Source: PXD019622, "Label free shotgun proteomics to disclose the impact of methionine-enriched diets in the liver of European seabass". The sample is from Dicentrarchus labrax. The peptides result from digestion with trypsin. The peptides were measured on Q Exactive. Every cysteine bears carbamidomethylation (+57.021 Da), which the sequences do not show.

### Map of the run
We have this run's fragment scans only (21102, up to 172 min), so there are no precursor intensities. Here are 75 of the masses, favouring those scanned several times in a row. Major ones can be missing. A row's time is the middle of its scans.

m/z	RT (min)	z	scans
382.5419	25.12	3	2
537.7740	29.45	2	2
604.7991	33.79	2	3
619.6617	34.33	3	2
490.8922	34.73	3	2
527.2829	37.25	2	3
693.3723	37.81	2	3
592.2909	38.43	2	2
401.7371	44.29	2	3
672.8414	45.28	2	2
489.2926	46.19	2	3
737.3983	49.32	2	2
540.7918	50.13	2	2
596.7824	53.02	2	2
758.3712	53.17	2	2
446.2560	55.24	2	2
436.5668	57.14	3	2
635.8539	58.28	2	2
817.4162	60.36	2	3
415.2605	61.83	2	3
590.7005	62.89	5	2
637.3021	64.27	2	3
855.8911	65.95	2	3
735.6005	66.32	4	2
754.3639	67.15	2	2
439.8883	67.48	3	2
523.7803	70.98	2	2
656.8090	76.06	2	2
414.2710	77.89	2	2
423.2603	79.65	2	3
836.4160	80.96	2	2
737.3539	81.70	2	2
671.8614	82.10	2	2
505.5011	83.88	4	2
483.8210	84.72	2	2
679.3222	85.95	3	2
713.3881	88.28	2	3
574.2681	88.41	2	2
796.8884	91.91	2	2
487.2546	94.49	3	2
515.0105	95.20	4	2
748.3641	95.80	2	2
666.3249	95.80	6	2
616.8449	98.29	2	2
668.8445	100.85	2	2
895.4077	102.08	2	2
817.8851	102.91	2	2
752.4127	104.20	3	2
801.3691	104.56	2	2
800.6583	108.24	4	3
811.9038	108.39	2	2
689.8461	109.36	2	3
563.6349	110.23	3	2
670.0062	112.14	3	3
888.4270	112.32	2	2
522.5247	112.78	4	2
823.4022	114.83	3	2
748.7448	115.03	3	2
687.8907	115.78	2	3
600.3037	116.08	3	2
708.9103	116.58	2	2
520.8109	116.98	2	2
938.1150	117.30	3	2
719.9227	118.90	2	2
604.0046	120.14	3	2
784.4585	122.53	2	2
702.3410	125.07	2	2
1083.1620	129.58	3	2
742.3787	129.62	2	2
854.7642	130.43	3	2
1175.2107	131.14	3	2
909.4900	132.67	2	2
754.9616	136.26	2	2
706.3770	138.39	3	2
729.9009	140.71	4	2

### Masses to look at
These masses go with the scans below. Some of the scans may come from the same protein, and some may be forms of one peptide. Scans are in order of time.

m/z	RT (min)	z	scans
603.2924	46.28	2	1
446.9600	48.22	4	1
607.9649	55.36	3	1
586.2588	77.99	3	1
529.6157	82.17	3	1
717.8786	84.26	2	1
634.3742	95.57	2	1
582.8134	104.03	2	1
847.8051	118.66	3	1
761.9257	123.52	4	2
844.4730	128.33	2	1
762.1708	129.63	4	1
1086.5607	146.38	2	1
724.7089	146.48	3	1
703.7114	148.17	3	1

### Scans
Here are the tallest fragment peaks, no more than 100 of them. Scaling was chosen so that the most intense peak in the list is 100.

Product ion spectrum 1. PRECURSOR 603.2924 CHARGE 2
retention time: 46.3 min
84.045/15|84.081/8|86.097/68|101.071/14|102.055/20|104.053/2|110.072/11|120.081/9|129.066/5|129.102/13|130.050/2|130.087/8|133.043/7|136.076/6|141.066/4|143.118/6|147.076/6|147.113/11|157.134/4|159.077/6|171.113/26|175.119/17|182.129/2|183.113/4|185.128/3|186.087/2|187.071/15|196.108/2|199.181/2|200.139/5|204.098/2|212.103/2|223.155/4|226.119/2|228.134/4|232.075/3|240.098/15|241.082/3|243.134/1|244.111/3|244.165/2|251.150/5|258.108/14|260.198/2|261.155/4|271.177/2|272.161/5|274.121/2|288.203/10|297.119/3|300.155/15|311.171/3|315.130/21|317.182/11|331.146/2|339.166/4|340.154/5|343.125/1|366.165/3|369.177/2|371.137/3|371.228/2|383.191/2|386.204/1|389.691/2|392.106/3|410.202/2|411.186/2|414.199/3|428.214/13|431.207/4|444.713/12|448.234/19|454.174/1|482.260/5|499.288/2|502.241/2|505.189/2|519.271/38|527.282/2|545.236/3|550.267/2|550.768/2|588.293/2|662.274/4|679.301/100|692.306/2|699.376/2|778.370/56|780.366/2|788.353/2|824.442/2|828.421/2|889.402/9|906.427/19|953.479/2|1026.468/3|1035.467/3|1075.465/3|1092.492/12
Ion assignments: 84.045 = immonium E-H2O | 86.097 = immonium L/I | 101.071 = immonium Q | 102.055 = immonium E | 133.043 = immonium C(cam) | 143.118 = a2 | 159.077 = GE-CO internal | 171.113 = b2 | 175.119 = y1 | 187.071 = GE internal | 200.139 = QV-CO internal | 228.134 = QV internal | 232.075 = CA internal | 240.098 = EQ-H2O internal | 258.108 = EQ internal | 271.177 = y2-NH3 | 272.161 = a3 | 274.121 = CI internal | 288.203 = y2 | 297.119 = GEQ-H2O internal | 300.155 = b3 | 315.130 = GEQ internal | 331.146 = VCA internal | 340.154 = y5^2+ | 389.691 = y6^2+ | 392.106 = CAC internal | 410.202 = b4-H2O | 411.186 = b4-NH3 | 414.199 = GEQV internal | 428.214 = b4 | 431.207 = y3-NH3 | 448.234 = y3 | 499.288 = a5 | 502.241 = y4-NH3 | 505.189 = CACI internal | 519.271 = y4 | 527.282 = b5 | 662.274 = y5-NH3 | 679.301 = y5 | 778.370 = y6 | 889.402 = y7-NH3 | 906.427 = y7 | 1035.467 = y8 | 1075.465 = y9-NH3 | 1092.492 = y9
Possible identities:
- LGEQVCACIR (very strong)
From: Medium-chain acyl-CoA ligase ACSF2, mitochondrial (LOC127356503, A0A8C4HW17)

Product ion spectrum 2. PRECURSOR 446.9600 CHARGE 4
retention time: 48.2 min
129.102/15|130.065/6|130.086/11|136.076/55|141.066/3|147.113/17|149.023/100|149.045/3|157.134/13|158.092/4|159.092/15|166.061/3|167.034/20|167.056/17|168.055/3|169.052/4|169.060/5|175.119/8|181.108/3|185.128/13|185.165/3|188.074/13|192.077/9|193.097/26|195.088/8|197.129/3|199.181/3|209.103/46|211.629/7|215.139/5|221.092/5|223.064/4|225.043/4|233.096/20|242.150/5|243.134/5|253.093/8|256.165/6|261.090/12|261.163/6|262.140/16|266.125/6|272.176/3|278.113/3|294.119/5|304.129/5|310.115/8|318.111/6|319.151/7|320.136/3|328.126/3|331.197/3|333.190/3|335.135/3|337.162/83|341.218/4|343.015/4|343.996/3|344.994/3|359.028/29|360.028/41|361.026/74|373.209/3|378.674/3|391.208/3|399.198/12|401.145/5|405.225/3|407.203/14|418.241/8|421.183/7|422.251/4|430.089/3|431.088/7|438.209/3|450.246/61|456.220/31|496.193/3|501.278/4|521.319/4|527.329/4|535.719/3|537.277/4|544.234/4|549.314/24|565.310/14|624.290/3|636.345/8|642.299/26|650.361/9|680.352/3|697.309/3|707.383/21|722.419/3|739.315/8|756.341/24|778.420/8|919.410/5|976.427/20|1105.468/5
Ion assignments: 129.102 = y1-H2O | 130.086 = y1-NH3 | 136.076 = immonium Y | 147.113 = y1 | 159.092 = immonium W | 181.108 = a2 | 193.097 = GY-CO internal | 195.088 = GH internal | 209.103 = b2 | 221.092 = GY internal | 233.096 = ME-CO internal | 242.150 = QL internal | 253.093 = HD internal | 261.090 = ME internal | 262.140 = y2 | 266.125 = HQ internal | 278.113 = YN internal | 310.115 = GHD internal | 318.111 = MEG internal | 319.151 = b3-H2O | 320.136 = b3-NH3 | 335.135 = GYN internal | 337.162 = b3 | 341.218 = QLV internal | 378.674 = y6^2+ | 399.198 = y3 | 422.251 = a4 | 438.209 = y4-H2O | 450.246 = b4 | 456.220 = y4 | 496.193 = WGHD internal | 521.319 = a5 | 544.234 = y9-H2O^2+ | 549.314 = b5 | 624.290 = y5-H2O | 642.299 = y5 | 680.352 = b6 | 739.315 = y6-NH3 | 756.341 = y6 | 919.410 = y7 | 976.427 = y8 | 1105.468 = y9
Possible identities:
- AHQLVMEGYNWGHDK (very strong)
From: Serine/threonine-protein phosphatase (LOC127375937, A0A8C4E592)

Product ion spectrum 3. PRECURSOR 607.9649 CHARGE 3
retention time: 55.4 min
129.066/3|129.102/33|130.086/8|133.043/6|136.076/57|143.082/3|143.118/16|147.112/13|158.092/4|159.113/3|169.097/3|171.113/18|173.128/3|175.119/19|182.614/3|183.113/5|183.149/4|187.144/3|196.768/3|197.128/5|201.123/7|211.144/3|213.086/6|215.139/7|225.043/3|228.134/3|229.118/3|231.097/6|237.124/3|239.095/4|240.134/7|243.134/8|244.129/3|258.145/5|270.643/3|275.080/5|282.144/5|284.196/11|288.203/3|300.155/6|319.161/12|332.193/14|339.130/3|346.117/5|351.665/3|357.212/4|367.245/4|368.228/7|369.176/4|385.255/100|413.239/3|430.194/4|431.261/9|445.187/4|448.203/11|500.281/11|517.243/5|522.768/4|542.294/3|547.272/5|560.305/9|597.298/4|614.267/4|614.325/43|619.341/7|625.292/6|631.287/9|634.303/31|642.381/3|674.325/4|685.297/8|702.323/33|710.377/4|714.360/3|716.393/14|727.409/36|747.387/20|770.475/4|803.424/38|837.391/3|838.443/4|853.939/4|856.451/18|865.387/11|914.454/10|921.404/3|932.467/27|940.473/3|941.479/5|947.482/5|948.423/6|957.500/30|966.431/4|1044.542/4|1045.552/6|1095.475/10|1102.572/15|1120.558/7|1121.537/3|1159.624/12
Ion assignments: 133.043 = immonium C(cam) | 136.076 = immonium Y | 158.092 = y1-NH3 | 175.119 = y1 | 183.149 = PI-CO internal | 201.123 = EV-CO internal | 211.144 = PI internal | 213.086 = DP internal | 215.139 = EL-CO internal | 228.134 = LN internal | 229.118 = EV internal | 231.097 = TE internal | 240.134 = b2-H2O | 243.134 = EL internal | 258.145 = b2 | 275.080 = CN internal | 288.203 = y2 | 346.117 = CNA internal | 351.665 = b6^2+ | 357.212 = b3 | 367.245 = y3-H2O | 368.228 = y3-NH3 | 385.255 = y3 | 445.187 = VCNA internal | 500.281 = y4 | 517.243 = b4 | 597.298 = y5-NH3 | 614.325 = y5 | 631.287 = b5 | 674.325 = a6 | 685.297 = b6-NH3 | 702.323 = b6 | 710.377 = y6-NH3 | 727.409 = y6 | 837.391 = a7 | 838.443 = y7-H2O | 856.451 = y7 | 865.387 = b7 | 940.473 = y8-NH3 | 948.423 = b8-H2O | 957.500 = y8 | 966.431 = b8 | 1095.475 = b9 | 1120.558 = y9
Possible identities:
- KEVCNAYTELNDPIR (very strong)
From: Lysine--tRNA ligase (kars1, A0A8C4HTZ6)

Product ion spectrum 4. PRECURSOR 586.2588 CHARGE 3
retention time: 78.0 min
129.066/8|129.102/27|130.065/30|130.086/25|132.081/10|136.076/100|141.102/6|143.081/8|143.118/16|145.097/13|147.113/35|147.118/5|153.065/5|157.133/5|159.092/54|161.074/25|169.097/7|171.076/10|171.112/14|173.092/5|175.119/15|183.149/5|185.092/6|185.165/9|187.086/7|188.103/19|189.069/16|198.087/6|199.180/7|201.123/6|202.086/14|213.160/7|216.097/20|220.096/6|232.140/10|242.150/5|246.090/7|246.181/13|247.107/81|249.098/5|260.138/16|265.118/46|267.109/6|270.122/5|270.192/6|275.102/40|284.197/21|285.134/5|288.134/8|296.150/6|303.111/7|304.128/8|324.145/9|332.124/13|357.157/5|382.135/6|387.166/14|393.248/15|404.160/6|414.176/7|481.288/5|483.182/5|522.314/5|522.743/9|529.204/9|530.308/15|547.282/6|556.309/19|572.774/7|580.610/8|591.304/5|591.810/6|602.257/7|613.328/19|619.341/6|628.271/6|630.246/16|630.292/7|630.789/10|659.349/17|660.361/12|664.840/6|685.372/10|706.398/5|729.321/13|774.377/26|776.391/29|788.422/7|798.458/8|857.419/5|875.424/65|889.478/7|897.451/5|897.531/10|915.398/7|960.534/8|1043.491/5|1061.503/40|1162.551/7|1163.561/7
Ion assignments: 129.102 = y1-H2O | 130.086 = y1-NH3 | 136.076 = immonium Y | 147.113 = y1 | 159.092 = immonium W | 246.181 = y2 | 265.118 = a2 | 275.102 = b2-H2O | 303.111 = GMN internal | 332.124 = b3-H2O | 382.135 = DEH internal | 393.248 = y3 | 404.160 = GMNT internal | 414.176 = EHF internal | 483.182 = TDEH internal | 522.743 = y8-NH3^2+ | 529.204 = DEHF internal | 530.308 = y4 | 572.774 = y9-H2O^2+ | 630.292 = y10-NH3^2+ | 630.789 = y10-NH3^2+ iso1 | 659.349 = y5 | 774.377 = y6 | 857.419 = y7-H2O | 875.424 = y7 | 1043.491 = y8-H2O | 1061.503 = y8 | 1162.551 = y9 | 1163.561 = y9 iso1
Possible identities:
- EYGMNTWTDEHFVK (very strong)
From: Transferrin receptor protein 1 (A0A8C4GG21)

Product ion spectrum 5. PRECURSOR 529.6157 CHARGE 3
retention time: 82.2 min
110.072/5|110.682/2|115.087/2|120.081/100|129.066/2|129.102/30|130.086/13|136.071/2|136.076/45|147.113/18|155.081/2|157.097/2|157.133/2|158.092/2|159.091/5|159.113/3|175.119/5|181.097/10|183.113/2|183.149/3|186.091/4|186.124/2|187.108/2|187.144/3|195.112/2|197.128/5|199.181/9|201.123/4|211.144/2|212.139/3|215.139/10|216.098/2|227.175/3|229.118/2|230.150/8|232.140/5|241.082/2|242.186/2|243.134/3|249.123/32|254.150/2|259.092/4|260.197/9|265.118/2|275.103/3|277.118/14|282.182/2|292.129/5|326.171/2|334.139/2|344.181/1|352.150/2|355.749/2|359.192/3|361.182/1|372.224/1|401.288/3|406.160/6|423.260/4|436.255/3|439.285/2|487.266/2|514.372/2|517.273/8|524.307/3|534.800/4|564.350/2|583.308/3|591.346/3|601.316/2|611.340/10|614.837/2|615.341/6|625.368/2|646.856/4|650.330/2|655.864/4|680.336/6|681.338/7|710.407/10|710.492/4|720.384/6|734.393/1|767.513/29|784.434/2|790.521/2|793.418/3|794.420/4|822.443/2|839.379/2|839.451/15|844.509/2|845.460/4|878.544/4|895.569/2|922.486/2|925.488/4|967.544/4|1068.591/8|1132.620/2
Ion assignments: 120.081 = immonium F | 129.102 = y1-H2O | 130.086 = y1-NH3 | 136.076 = immonium Y | 147.113 = y1 | 159.113 = VS-CO internal | 187.108 = VS internal | 187.144 = IT-CO internal | 197.128 = IT-H2O internal | 201.123 = EV-CO internal | 212.139 = TK-H2O internal | 215.139 = IT internal | 229.118 = EV internal | 230.150 = TK internal | 241.082 = EE-H2O internal | 242.186 = y2-H2O | 243.134 = EI internal | 249.123 = a2 | 259.092 = EE internal | 260.197 = y2 | 265.118 = TY internal | 277.118 = b2 | 326.171 = EIT-H2O internal | 334.139 = STY-H2O internal | 344.181 = EIT internal | 352.150 = STY internal | 359.192 = TKE internal | 406.160 = b3 | 423.260 = y3 | 524.307 = y4 | 534.800 = y9^2+ | 591.346 = y10^2+ | 611.340 = y5 | 646.856 = y11-H2O^2+ | 655.864 = y11^2+ | 710.407 = y6 | 720.384 = y12^2+ | 839.451 = y7 | 967.544 = y8 | 1068.591 = y9
Possible identities:
- FEEITKEVSTYIK (very strong)
From: Elongation factor 1-alpha (LOC127358272, A0A8C4GTH8)

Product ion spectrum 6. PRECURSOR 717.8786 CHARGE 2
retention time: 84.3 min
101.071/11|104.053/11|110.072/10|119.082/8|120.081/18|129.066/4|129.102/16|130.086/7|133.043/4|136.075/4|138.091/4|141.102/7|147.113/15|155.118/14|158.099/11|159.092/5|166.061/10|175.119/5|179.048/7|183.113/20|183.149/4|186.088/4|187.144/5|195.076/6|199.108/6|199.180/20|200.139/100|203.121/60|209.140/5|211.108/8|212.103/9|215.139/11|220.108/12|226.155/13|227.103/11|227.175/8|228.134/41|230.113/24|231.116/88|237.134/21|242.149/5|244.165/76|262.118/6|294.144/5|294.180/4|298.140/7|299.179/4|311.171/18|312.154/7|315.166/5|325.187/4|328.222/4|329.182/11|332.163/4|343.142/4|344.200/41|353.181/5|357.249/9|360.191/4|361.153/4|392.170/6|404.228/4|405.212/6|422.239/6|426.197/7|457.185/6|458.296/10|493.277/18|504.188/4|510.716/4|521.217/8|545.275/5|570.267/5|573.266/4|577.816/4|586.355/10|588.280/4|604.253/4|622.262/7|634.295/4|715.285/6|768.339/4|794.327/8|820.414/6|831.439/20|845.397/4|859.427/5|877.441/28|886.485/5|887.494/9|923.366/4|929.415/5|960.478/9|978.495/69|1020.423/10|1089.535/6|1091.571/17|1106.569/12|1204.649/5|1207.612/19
Ion assignments: 101.071 = immonium Q | 104.053 = immonium M | 120.081 = immonium F | 129.102 = y1-H2O | 130.086 = y1-NH3 | 147.113 = y1 | 200.139 = a2 | 211.108 = b2-NH3 | 226.155 = y2-H2O | 228.134 = b2 | 244.165 = y2 | 311.171 = b3-H2O | 312.154 = b3-NH3 | 329.182 = b3 | 343.142 = MQT-H2O internal | 357.249 = y3 | 361.153 = MQT internal | 458.296 = y4 | 521.217 = QFNM internal | 545.275 = y9-NH3^2+ | 586.355 = y5 | 831.439 = y7 | 1089.535 = y9-NH3 | 1106.569 = y9 | 1207.612 = y10
Possible identities:
- NLTQFNMQTLPK (strong)
From: Eukaryotic translation initiation factor 3 subunit D (EIF3D, A0A8P4KGR0)

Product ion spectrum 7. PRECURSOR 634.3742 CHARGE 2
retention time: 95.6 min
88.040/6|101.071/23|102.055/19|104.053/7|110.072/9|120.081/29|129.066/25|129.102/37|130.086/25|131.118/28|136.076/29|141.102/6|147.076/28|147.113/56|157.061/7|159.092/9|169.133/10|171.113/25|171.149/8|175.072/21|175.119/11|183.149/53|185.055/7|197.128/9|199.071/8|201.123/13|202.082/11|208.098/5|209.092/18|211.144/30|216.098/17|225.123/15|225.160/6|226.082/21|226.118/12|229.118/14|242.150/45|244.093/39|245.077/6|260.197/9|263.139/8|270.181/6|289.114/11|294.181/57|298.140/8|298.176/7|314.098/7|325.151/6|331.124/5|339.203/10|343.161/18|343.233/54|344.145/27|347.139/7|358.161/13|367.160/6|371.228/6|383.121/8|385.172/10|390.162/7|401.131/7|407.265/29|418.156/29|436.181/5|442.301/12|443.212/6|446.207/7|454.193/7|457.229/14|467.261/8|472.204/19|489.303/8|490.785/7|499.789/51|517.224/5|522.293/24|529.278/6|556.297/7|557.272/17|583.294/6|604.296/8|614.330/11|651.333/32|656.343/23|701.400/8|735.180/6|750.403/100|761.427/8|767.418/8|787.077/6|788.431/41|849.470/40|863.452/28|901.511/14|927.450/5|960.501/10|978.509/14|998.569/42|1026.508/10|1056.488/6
Ion assignments: 129.102 = y1-H2O | 130.086 = y1-NH3 | 147.113 = y1 | 171.113 = b2 | 270.181 = b3 | 343.233 = y3 | 442.301 = y4 | 490.785 = y9-H2O^2+ | 499.789 = y9^2+ | 701.400 = y6 | 788.431 = y7 | 901.511 = y8 | 998.569 = y9
Possible identities:
- LGVPLSCVVPVK (very strong)
From: TLDc domain-containing protein (si:ch211-197g15.9, A0A8C4HM13)
Looks chimeric with: SSNEVVEDLFK, 2+, precursor 633.81. Ions: 175.072 = b2 | 289.114 = b3 | 294.181 = y2 | 407.265 = y3 | 418.156 = b4 | 517.224 = b5 | 522.293 = y4 | 651.333 = y5 | 750.403 = y6 | 849.470 = y7 | 978.509 = y8

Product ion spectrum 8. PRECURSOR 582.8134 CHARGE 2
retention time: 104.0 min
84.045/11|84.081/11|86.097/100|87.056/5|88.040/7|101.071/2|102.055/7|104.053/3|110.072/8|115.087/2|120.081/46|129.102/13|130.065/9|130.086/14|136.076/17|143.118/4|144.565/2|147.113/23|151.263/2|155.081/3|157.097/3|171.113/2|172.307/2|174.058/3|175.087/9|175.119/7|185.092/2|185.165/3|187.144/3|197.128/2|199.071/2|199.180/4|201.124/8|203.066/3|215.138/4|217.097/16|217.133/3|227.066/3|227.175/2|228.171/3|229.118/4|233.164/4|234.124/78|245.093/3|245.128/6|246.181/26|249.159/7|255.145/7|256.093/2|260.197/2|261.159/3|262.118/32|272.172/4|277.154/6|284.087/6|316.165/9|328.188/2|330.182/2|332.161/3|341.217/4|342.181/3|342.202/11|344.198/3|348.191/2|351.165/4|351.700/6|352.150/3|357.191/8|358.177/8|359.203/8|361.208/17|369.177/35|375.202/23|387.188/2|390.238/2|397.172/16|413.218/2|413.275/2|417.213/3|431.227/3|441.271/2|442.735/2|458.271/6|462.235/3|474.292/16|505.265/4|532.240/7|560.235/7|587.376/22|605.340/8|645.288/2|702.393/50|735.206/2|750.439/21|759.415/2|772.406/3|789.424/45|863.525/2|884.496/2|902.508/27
Ion assignments: 86.097 = immonium L/I | 87.056 = a1 | 120.081 = immonium F | 157.097 = SP-CO internal | 175.119 = y1 | 185.092 = SP internal | 201.124 = LS internal | 217.133 = PF-CO internal | 233.164 = FL-CO internal | 234.124 = a2 | 245.093 = b2-NH3 | 245.128 = PF internal | 255.145 = y2-NH3 | 261.159 = FL internal | 262.118 = b2 | 272.172 = y2 | 330.182 = FLS-H2O internal | 332.161 = SPF internal | 342.181 = y3-NH3 | 344.198 = PFV internal | 348.191 = FLS internal | 351.700 = y6^2+ | 357.191 = b3-H2O | 358.177 = b3-NH3 | 359.203 = y3 | 375.202 = b3 | 431.227 = SPFV internal | 458.271 = y4 | 462.235 = b4 | 605.340 = y5 | 702.393 = y6 | 789.424 = y7 | 884.496 = y8-H2O | 902.508 = y8
Possible identities:
- NFLSPFVSPR as its M+1 isotope (very strong)
From: Transferrin receptor protein 1 (A0A8C4GG21)

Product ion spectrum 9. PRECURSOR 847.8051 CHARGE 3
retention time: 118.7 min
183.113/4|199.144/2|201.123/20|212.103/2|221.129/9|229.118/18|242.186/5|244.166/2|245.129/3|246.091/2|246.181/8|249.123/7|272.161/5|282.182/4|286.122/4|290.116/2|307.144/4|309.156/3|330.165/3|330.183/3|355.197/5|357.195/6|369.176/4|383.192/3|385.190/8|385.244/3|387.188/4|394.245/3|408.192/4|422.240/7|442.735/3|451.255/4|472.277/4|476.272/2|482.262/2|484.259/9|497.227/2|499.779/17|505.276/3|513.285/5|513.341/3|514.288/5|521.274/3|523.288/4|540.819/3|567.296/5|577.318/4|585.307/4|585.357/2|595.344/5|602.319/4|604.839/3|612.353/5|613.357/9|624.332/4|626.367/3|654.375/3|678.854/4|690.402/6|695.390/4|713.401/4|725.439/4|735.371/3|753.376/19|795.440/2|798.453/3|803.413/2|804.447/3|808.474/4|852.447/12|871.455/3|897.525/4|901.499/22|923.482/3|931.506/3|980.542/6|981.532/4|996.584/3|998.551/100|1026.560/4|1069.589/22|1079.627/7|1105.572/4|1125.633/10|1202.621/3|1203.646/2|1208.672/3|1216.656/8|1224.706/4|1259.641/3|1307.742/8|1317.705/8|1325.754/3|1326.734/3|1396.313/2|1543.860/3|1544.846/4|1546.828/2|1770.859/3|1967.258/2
Ion assignments: 199.144 = VV internal | 201.123 = a2 | 212.103 = PN internal | 221.129 = TF-CO internal | 229.118 = b2 | 242.186 = LK internal | 246.181 = y2 | 249.123 = TF internal | 272.161 = TGI internal | 286.122 = PGM internal | 309.156 = PPN internal | 330.165 = b3 | 330.183 = MVV internal | 369.176 = b4-H2O | 385.190 = PGMV internal | 385.244 = TGIL internal | 387.188 = b4 | 422.240 = PPNL internal | 451.255 = y8^2+ | 476.272 = y4 | 482.262 = b5-H2O | 484.259 = PGMVV internal | 499.779 = y9^2+ | 505.276 = b10-NH3^2+ | 523.288 = PPNLT internal | 577.318 = y5 | 585.307 = PGMVVT internal | 585.357 = a6 | 595.344 = b6-H2O | 613.357 = b6 | 624.332 = PPNLTT internal | 654.375 = b13-H2O^2+ | 690.402 = y6 | 804.447 = y7 | 852.447 = y16^2+ | 901.499 = y8 | 980.542 = y9-H2O | 981.532 = y9-NH3 | 998.551 = y9 | 1026.560 = b10 | 1069.589 = y10 | 1125.633 = b11 | 1216.656 = y11 | 1224.706 = b12 | 1307.742 = b13-H2O | 1317.705 = y12 | 1325.754 = b13 | 1543.860 = b15
Possible identities:
- VETGILKPGMVVTFAPPNLTTEVK (very strong)
From: a variant or close relative of Elongation factor 1-alpha (LOC127358272, A0A8C4GTH8)

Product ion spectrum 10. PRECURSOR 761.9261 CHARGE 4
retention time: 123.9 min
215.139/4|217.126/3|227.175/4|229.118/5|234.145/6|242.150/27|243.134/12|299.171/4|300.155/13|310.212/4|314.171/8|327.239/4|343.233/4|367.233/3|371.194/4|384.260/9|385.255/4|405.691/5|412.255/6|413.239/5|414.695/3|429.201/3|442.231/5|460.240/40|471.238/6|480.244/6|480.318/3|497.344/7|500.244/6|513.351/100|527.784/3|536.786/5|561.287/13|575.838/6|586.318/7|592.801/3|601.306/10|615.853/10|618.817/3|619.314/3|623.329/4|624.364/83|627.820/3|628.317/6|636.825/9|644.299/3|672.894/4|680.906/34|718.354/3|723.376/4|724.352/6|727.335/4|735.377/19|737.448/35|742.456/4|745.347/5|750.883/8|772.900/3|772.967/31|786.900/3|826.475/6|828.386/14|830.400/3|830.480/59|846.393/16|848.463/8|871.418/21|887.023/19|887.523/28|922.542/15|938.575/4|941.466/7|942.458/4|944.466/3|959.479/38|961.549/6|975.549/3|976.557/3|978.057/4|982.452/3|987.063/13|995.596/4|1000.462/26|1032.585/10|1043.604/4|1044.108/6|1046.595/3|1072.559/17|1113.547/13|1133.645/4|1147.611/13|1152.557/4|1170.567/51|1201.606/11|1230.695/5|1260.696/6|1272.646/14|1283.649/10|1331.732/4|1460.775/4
Ion assignments: 215.139 = TL internal | 227.175 = LL internal | 229.118 = LD internal | 243.134 = LE internal | 300.155 = ALD internal | 314.171 = LEA internal | 371.194 = ALDA internal | 385.255 = y3 | 413.239 = LDAI internal | 414.695 = b9-H2O^2+ | 429.201 = EALD internal | 442.231 = PTDK internal | 471.238 = b10-H2O^2+ | 480.244 = b10^2+ | 500.244 = b5 | 513.351 = y4 | 527.784 = b11-H2O^2+ | 536.786 = b11^2+ | 575.838 = y10^2+ | 601.306 = b12^2+ | 615.853 = y11-NH3^2+ | 624.364 = y11^2+ | 627.820 = b13-H2O^2+ | 628.317 = b13-NH3^2+ | 636.825 = b13^2+ | 644.299 = b7 | 680.906 = y12^2+ | 727.335 = b8-H2O | 737.448 = y13^2+ | 745.347 = b8 | 750.883 = b15^2+ | 772.967 = y14^2+ | 826.475 = y7 | 828.386 = b9-H2O | 830.480 = y15^2+ | 846.393 = b9 | 887.023 = y16^2+ | 887.523 = y16^2+ iso1 | 922.542 = y17^2+ | 941.466 = b10-H2O | 942.458 = b10-NH3 | 959.479 = b10 | 978.057 = y18-H2O^2+ | 987.063 = y18^2+ | 1043.604 = y19^2+ | 1044.108 = y19^2+ iso1 | 1072.559 = b11 | 1133.645 = y10-NH3 | 1201.606 = b12 | 1230.695 = y11-NH3 | 1272.646 = b13
Possible identities:
- KEGNASGTTLLEALDAILPPARPTDKPLR (very strong)
From: Elongation factor 1-alpha (LOC127358272, A0A8C4GTH8)
Looks chimeric with: AGLLGLEFYTPESK, 2+, precursor 762.90. Ions: 234.145 = y2 | 242.150 = b3 | 412.255 = b5 | 460.240 = y4 | 561.287 = y5 | 724.352 = y6 | 871.418 = y7 | 1000.462 = y8 | 1113.547 = y9 | 1170.567 = y10 | 1283.649 = y11

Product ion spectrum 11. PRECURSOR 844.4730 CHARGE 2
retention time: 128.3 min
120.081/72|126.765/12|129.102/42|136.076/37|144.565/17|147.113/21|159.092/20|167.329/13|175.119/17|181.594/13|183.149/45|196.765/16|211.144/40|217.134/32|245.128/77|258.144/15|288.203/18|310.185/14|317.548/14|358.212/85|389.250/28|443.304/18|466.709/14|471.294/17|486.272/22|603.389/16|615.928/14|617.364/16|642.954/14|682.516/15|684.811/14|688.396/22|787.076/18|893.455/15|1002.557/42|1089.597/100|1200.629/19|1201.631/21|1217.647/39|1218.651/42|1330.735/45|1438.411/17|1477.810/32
Ion assignments: 120.081 = immonium F | 175.119 = y1 | 183.149 = a2 | 211.144 = b2 | 217.134 = PF-CO internal | 245.128 = PF internal | 288.203 = y2 | 358.212 = b3 | 389.250 = y3 | 443.304 = a4 | 471.294 = b4 | 486.272 = y4-H2O | 617.364 = y5 | 688.396 = y6 | 1002.557 = y9 | 1089.597 = y10 | 1200.629 = y11-NH3 | 1201.631 = y11-NH3 iso1 | 1217.647 = y11 | 1218.651 = y11 iso1 | 1330.735 = y12 | 1477.810 = y13
Possible identities:
- LPFLQSSNLALDTLR (very strong)
From: Proteasome maturation protein (POMP, E6ZIC3)

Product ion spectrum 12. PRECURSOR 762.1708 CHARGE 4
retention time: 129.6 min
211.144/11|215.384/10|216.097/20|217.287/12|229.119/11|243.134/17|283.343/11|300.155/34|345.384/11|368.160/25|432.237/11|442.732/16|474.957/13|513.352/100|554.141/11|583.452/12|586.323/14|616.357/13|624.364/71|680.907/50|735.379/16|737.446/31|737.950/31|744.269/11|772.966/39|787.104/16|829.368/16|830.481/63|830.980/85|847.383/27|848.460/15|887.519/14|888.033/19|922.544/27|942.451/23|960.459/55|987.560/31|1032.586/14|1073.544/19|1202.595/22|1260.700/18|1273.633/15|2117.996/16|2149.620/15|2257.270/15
Compared with scan 10, this peptide measures about 0.98 Da heavier. The peaks in common include that scan's y4, y11^2+, y12^2+, y13^2+, y14^2+, y15^2+ and y17^2+. Moved by the same mass: that scan's b9 to 847.383, b10 to 960.459, b11 to 1073.544, b12 to 1202.595, b13 to 1273.633.
Ion assignments: 211.144 = LP internal | 216.097 = ASG internal | 229.119 = LD internal | 243.134 = LE internal | 300.155 = ALD internal | 513.352 = y4 | 624.364 = y11^2+ | 680.907 = y12^2+ | 737.446 = y13^2+ | 737.950 = y13^2+ iso1 | 772.966 = y14^2+ | 829.368 = b9-H2O | 830.481 = y15^2+ | 830.980 = y15^2+ iso1 | 847.383 = b9 | 922.544 = y17^2+ | 942.451 = b10-H2O | 960.459 = b10 | 1073.544 = b11 | 1202.595 = b12 | 1273.633 = b13
Possible identities:
- KEGN[+0.9840]ASGTTLLEALDAILPPARPTDKPLR (moderate)
From: Elongation factor 1-alpha (LOC127358272, A0A8C4GTH8), if the peptide is right

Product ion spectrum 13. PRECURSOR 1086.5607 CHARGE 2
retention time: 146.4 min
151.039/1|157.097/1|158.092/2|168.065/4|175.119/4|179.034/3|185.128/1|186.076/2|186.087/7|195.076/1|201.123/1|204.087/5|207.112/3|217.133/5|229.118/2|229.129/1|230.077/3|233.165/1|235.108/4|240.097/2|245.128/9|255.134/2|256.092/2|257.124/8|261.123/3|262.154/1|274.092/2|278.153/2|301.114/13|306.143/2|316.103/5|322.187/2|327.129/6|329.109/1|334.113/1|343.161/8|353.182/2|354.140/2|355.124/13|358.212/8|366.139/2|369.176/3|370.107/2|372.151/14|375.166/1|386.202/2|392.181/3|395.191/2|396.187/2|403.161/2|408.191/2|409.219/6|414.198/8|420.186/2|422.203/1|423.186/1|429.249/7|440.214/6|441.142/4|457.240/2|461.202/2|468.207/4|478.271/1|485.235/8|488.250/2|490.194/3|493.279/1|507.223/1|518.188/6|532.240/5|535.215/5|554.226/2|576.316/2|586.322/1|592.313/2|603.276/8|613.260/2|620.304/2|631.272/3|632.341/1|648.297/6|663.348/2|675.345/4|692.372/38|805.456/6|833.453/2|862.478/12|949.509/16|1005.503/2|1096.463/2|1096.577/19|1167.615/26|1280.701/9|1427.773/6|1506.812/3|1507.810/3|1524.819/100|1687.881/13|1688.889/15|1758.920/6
Ion assignments: 158.092 = y1-NH3 | 175.119 = y1 | 185.128 = LA internal | 186.087 = NA internal | 201.123 = a2 | 207.112 = AY-CO internal | 217.133 = PF-CO internal | 229.118 = b2 | 230.077 = DN internal | 235.108 = AY internal | 245.128 = PF internal | 257.124 = NAA internal | 261.123 = YP internal | 301.114 = DNA internal | 306.143 = AAY internal | 322.187 = y2 | 343.161 = b3 | 358.212 = PFL internal | 372.151 = DNAA internal | 386.202 = a4 | 396.187 = b4-H2O | 408.191 = YPF internal | 409.219 = y3 | 414.198 = b4 | 420.186 = NAAY internal | 429.249 = PFLA internal | 457.240 = a5 | 468.207 = b5-NH3 | 485.235 = b5 | 576.316 = PFLAF internal | 620.304 = a6 | 631.272 = b6-NH3 | 632.341 = y12-NH3^2+ | 648.297 = b6 | 663.348 = PFLAFS internal | 675.345 = y6-NH3 | 692.372 = y6 | 805.456 = y7 | 862.478 = y8 | 949.509 = y9 | 1005.503 = b9 | 1096.577 = y10 | 1167.615 = y11 | 1280.701 = y12 | 1427.773 = y13 | 1506.812 = y14-H2O | 1507.810 = y14-H2O iso1 | 1524.819 = y14 | 1687.881 = y15 | 1688.889 = y15 iso1 | 1758.920 = y16
Possible identities:
- LDNAAYPFLAFSGIPSVSFR (very strong)
From: Transferrin receptor protein 1 (A0A8C4GG21)

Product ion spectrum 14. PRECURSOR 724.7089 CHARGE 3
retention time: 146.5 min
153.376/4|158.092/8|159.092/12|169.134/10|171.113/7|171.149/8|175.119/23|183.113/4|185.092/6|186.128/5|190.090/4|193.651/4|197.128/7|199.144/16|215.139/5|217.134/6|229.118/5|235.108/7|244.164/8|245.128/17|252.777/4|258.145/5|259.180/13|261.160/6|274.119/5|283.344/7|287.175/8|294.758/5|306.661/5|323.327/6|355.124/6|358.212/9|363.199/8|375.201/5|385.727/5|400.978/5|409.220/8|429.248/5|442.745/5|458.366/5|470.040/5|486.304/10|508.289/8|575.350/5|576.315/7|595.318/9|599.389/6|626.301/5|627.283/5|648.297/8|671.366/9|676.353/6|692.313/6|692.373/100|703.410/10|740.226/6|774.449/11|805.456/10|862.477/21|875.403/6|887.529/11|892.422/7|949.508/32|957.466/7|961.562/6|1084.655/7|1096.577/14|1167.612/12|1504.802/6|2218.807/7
Same neutral mass as scan 13, in a different charge state and at about the same time. Shared peaks include scan 13's y1, y3, y6, y7, y8, y9, y10 and y11.
Ion assignments: 158.092 = y1-NH3 | 171.113 = GI internal | 175.119 = y1 | 185.092 = PS internal | 217.134 = PF-CO internal | 229.118 = b2 | 235.108 = AY internal | 245.128 = PF internal | 258.145 = SGI internal | 261.160 = FL internal | 358.212 = PFL internal | 409.220 = y3 | 429.248 = PFLA internal | 508.289 = y4 | 576.315 = PFLAF internal | 595.318 = y5 | 648.297 = b6 | 692.373 = y6 | 805.456 = y7 | 862.477 = y8 | 892.422 = b8 | 949.508 = y9 | 1096.577 = y10 | 1167.612 = y11
Possible identities:
- LDNAAYPFLAFSGIPSVSFR (very strong)
From: Transferrin receptor protein 1 (A0A8C4GG21)

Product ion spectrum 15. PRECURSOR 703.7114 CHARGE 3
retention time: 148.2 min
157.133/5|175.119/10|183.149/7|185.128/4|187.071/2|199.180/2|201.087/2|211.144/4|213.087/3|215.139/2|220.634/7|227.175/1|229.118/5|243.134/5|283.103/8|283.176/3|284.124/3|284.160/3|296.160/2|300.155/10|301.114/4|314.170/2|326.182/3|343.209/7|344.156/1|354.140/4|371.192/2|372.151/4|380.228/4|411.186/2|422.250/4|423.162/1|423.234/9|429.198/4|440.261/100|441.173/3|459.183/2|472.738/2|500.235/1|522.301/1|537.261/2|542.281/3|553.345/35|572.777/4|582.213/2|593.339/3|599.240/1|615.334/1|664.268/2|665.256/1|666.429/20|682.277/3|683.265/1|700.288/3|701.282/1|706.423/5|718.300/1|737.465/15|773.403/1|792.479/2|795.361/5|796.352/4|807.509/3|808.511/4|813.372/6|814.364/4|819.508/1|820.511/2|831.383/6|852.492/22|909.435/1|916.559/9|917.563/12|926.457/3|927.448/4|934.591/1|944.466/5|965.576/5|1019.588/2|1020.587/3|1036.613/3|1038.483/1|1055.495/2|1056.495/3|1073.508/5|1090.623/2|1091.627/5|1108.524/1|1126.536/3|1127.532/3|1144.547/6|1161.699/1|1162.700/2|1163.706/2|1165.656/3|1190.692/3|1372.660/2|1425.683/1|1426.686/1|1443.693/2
Ion assignments: 157.133 = AL-CO internal | 175.119 = y1 | 183.149 = LP-CO internal | 185.128 = AL internal | 187.071 = b2 | 199.180 = LL-CO internal | 201.087 = EA internal | 211.144 = LP internal | 215.139 = TL internal | 220.634 = y4^2+ | 227.175 = LL internal | 229.118 = LD internal | 243.134 = LE internal | 283.103 = b3-H2O | 296.160 = LEA-H2O internal | 300.155 = ALD internal | 301.114 = b3 | 314.170 = LEA internal | 326.182 = y3-NH3 | 343.209 = y3 | 344.156 = a4 | 354.140 = b4-H2O | 371.192 = ALDA internal | 372.151 = b4 | 422.250 = y4-H2O | 423.234 = y4-NH3 | 429.198 = EALD internal | 440.261 = y4 | 441.173 = b5-H2O | 459.183 = b5 | 553.345 = y5 | 599.240 = b7-H2O | 666.429 = y6 | 700.288 = b8-H2O | 718.300 = b8 | 737.465 = y7 | 813.372 = b9-H2O | 814.364 = b9-NH3 | 831.383 = b9 | 852.492 = y8 | 926.457 = b10-H2O | 927.448 = b10-NH3 | 944.466 = b10 | 965.576 = y9 | 1019.588 = y10-NH3 | 1036.613 = y10 | 1055.495 = b11-H2O | 1056.495 = b11-H2O iso1 | 1073.508 = b11 | 1126.536 = b12-H2O | 1127.532 = b12-H2O iso1 | 1144.547 = b12 | 1165.656 = y11 | 1372.660 = b14 | 1425.683 = b15-H2O | 1426.686 = b15-H2O iso1 | 1443.693 = b15
Possible identities:
- EGNASGTTLLEALDAILPPAR (very strong)
From: Elongation factor 1-alpha (LOC127358272, A0A8C4GTH8)

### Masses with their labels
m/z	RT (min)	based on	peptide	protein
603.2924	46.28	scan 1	LGEQVCACIR	Medium-chain acyl-CoA ligase ACSF2, mitochondrial (A0A8C4HW17)
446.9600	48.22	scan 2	AHQLVMEGYNWGHDK	Serine/threonine-protein phosphatase (A0A8C4E592)
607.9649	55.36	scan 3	KEVCNAYTELNDPIR	kars1
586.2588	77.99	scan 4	EYGMNTWTDEHFVK	Transferrin receptor protein 1 (A0A8C4GG21)
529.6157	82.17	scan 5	FEEITKEVSTYIK	Elongation factor 1-alpha (A0A8C4GTH8)
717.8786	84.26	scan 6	NLTQFNMQTLPK	EIF3D
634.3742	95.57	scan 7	LGVPLSCVVPVK	si:ch211-197g15.9
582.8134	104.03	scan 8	NFLSPFVSPR as its M+1 isotope	Transferrin receptor protein 1 (A0A8C4GG21)
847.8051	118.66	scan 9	VETGILKPGMVVTFAPPNLTTEVK	a variant or close relative of Elongation factor 1-alpha (A0A8C4GTH8)
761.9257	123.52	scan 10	KEGNASGTTLLEALDAILPPARPTDKPLR	Elongation factor 1-alpha (A0A8C4GTH8)
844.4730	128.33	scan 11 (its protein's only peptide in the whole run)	LPFLQSSNLALDTLR	POMP (rests on one peptide)
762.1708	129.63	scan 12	KEGN[+0.9840]ASGTTLLEALDAILPPARPTDKPLR (uncertain)	Elongation factor 1-alpha (A0A8C4GTH8), if the peptide is right
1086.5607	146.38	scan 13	LDNAAYPFLAFSGIPSVSFR	Transferrin receptor protein 1 (A0A8C4GG21)
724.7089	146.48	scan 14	LDNAAYPFLAFSGIPSVSFR	Transferrin receptor protein 1 (A0A8C4GG21)
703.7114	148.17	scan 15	EGNASGTTLLEALDAILPPAR	Elongation factor 1-alpha (A0A8C4GTH8)

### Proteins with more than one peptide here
- Scans 4, 8, 13 and 14: 3 peptides of Transferrin receptor protein 1 (A0A8C4GG21). These scans cover residues 179-192, 538-557 and 694-703 of its 770 residues.
- Scans 5, 9, 10 and 15: 4 peptides of Elongation factor 1-alpha (LOC127358272, A0A8C4GTH8) or of its close relatives. Scan 12 may belong here too.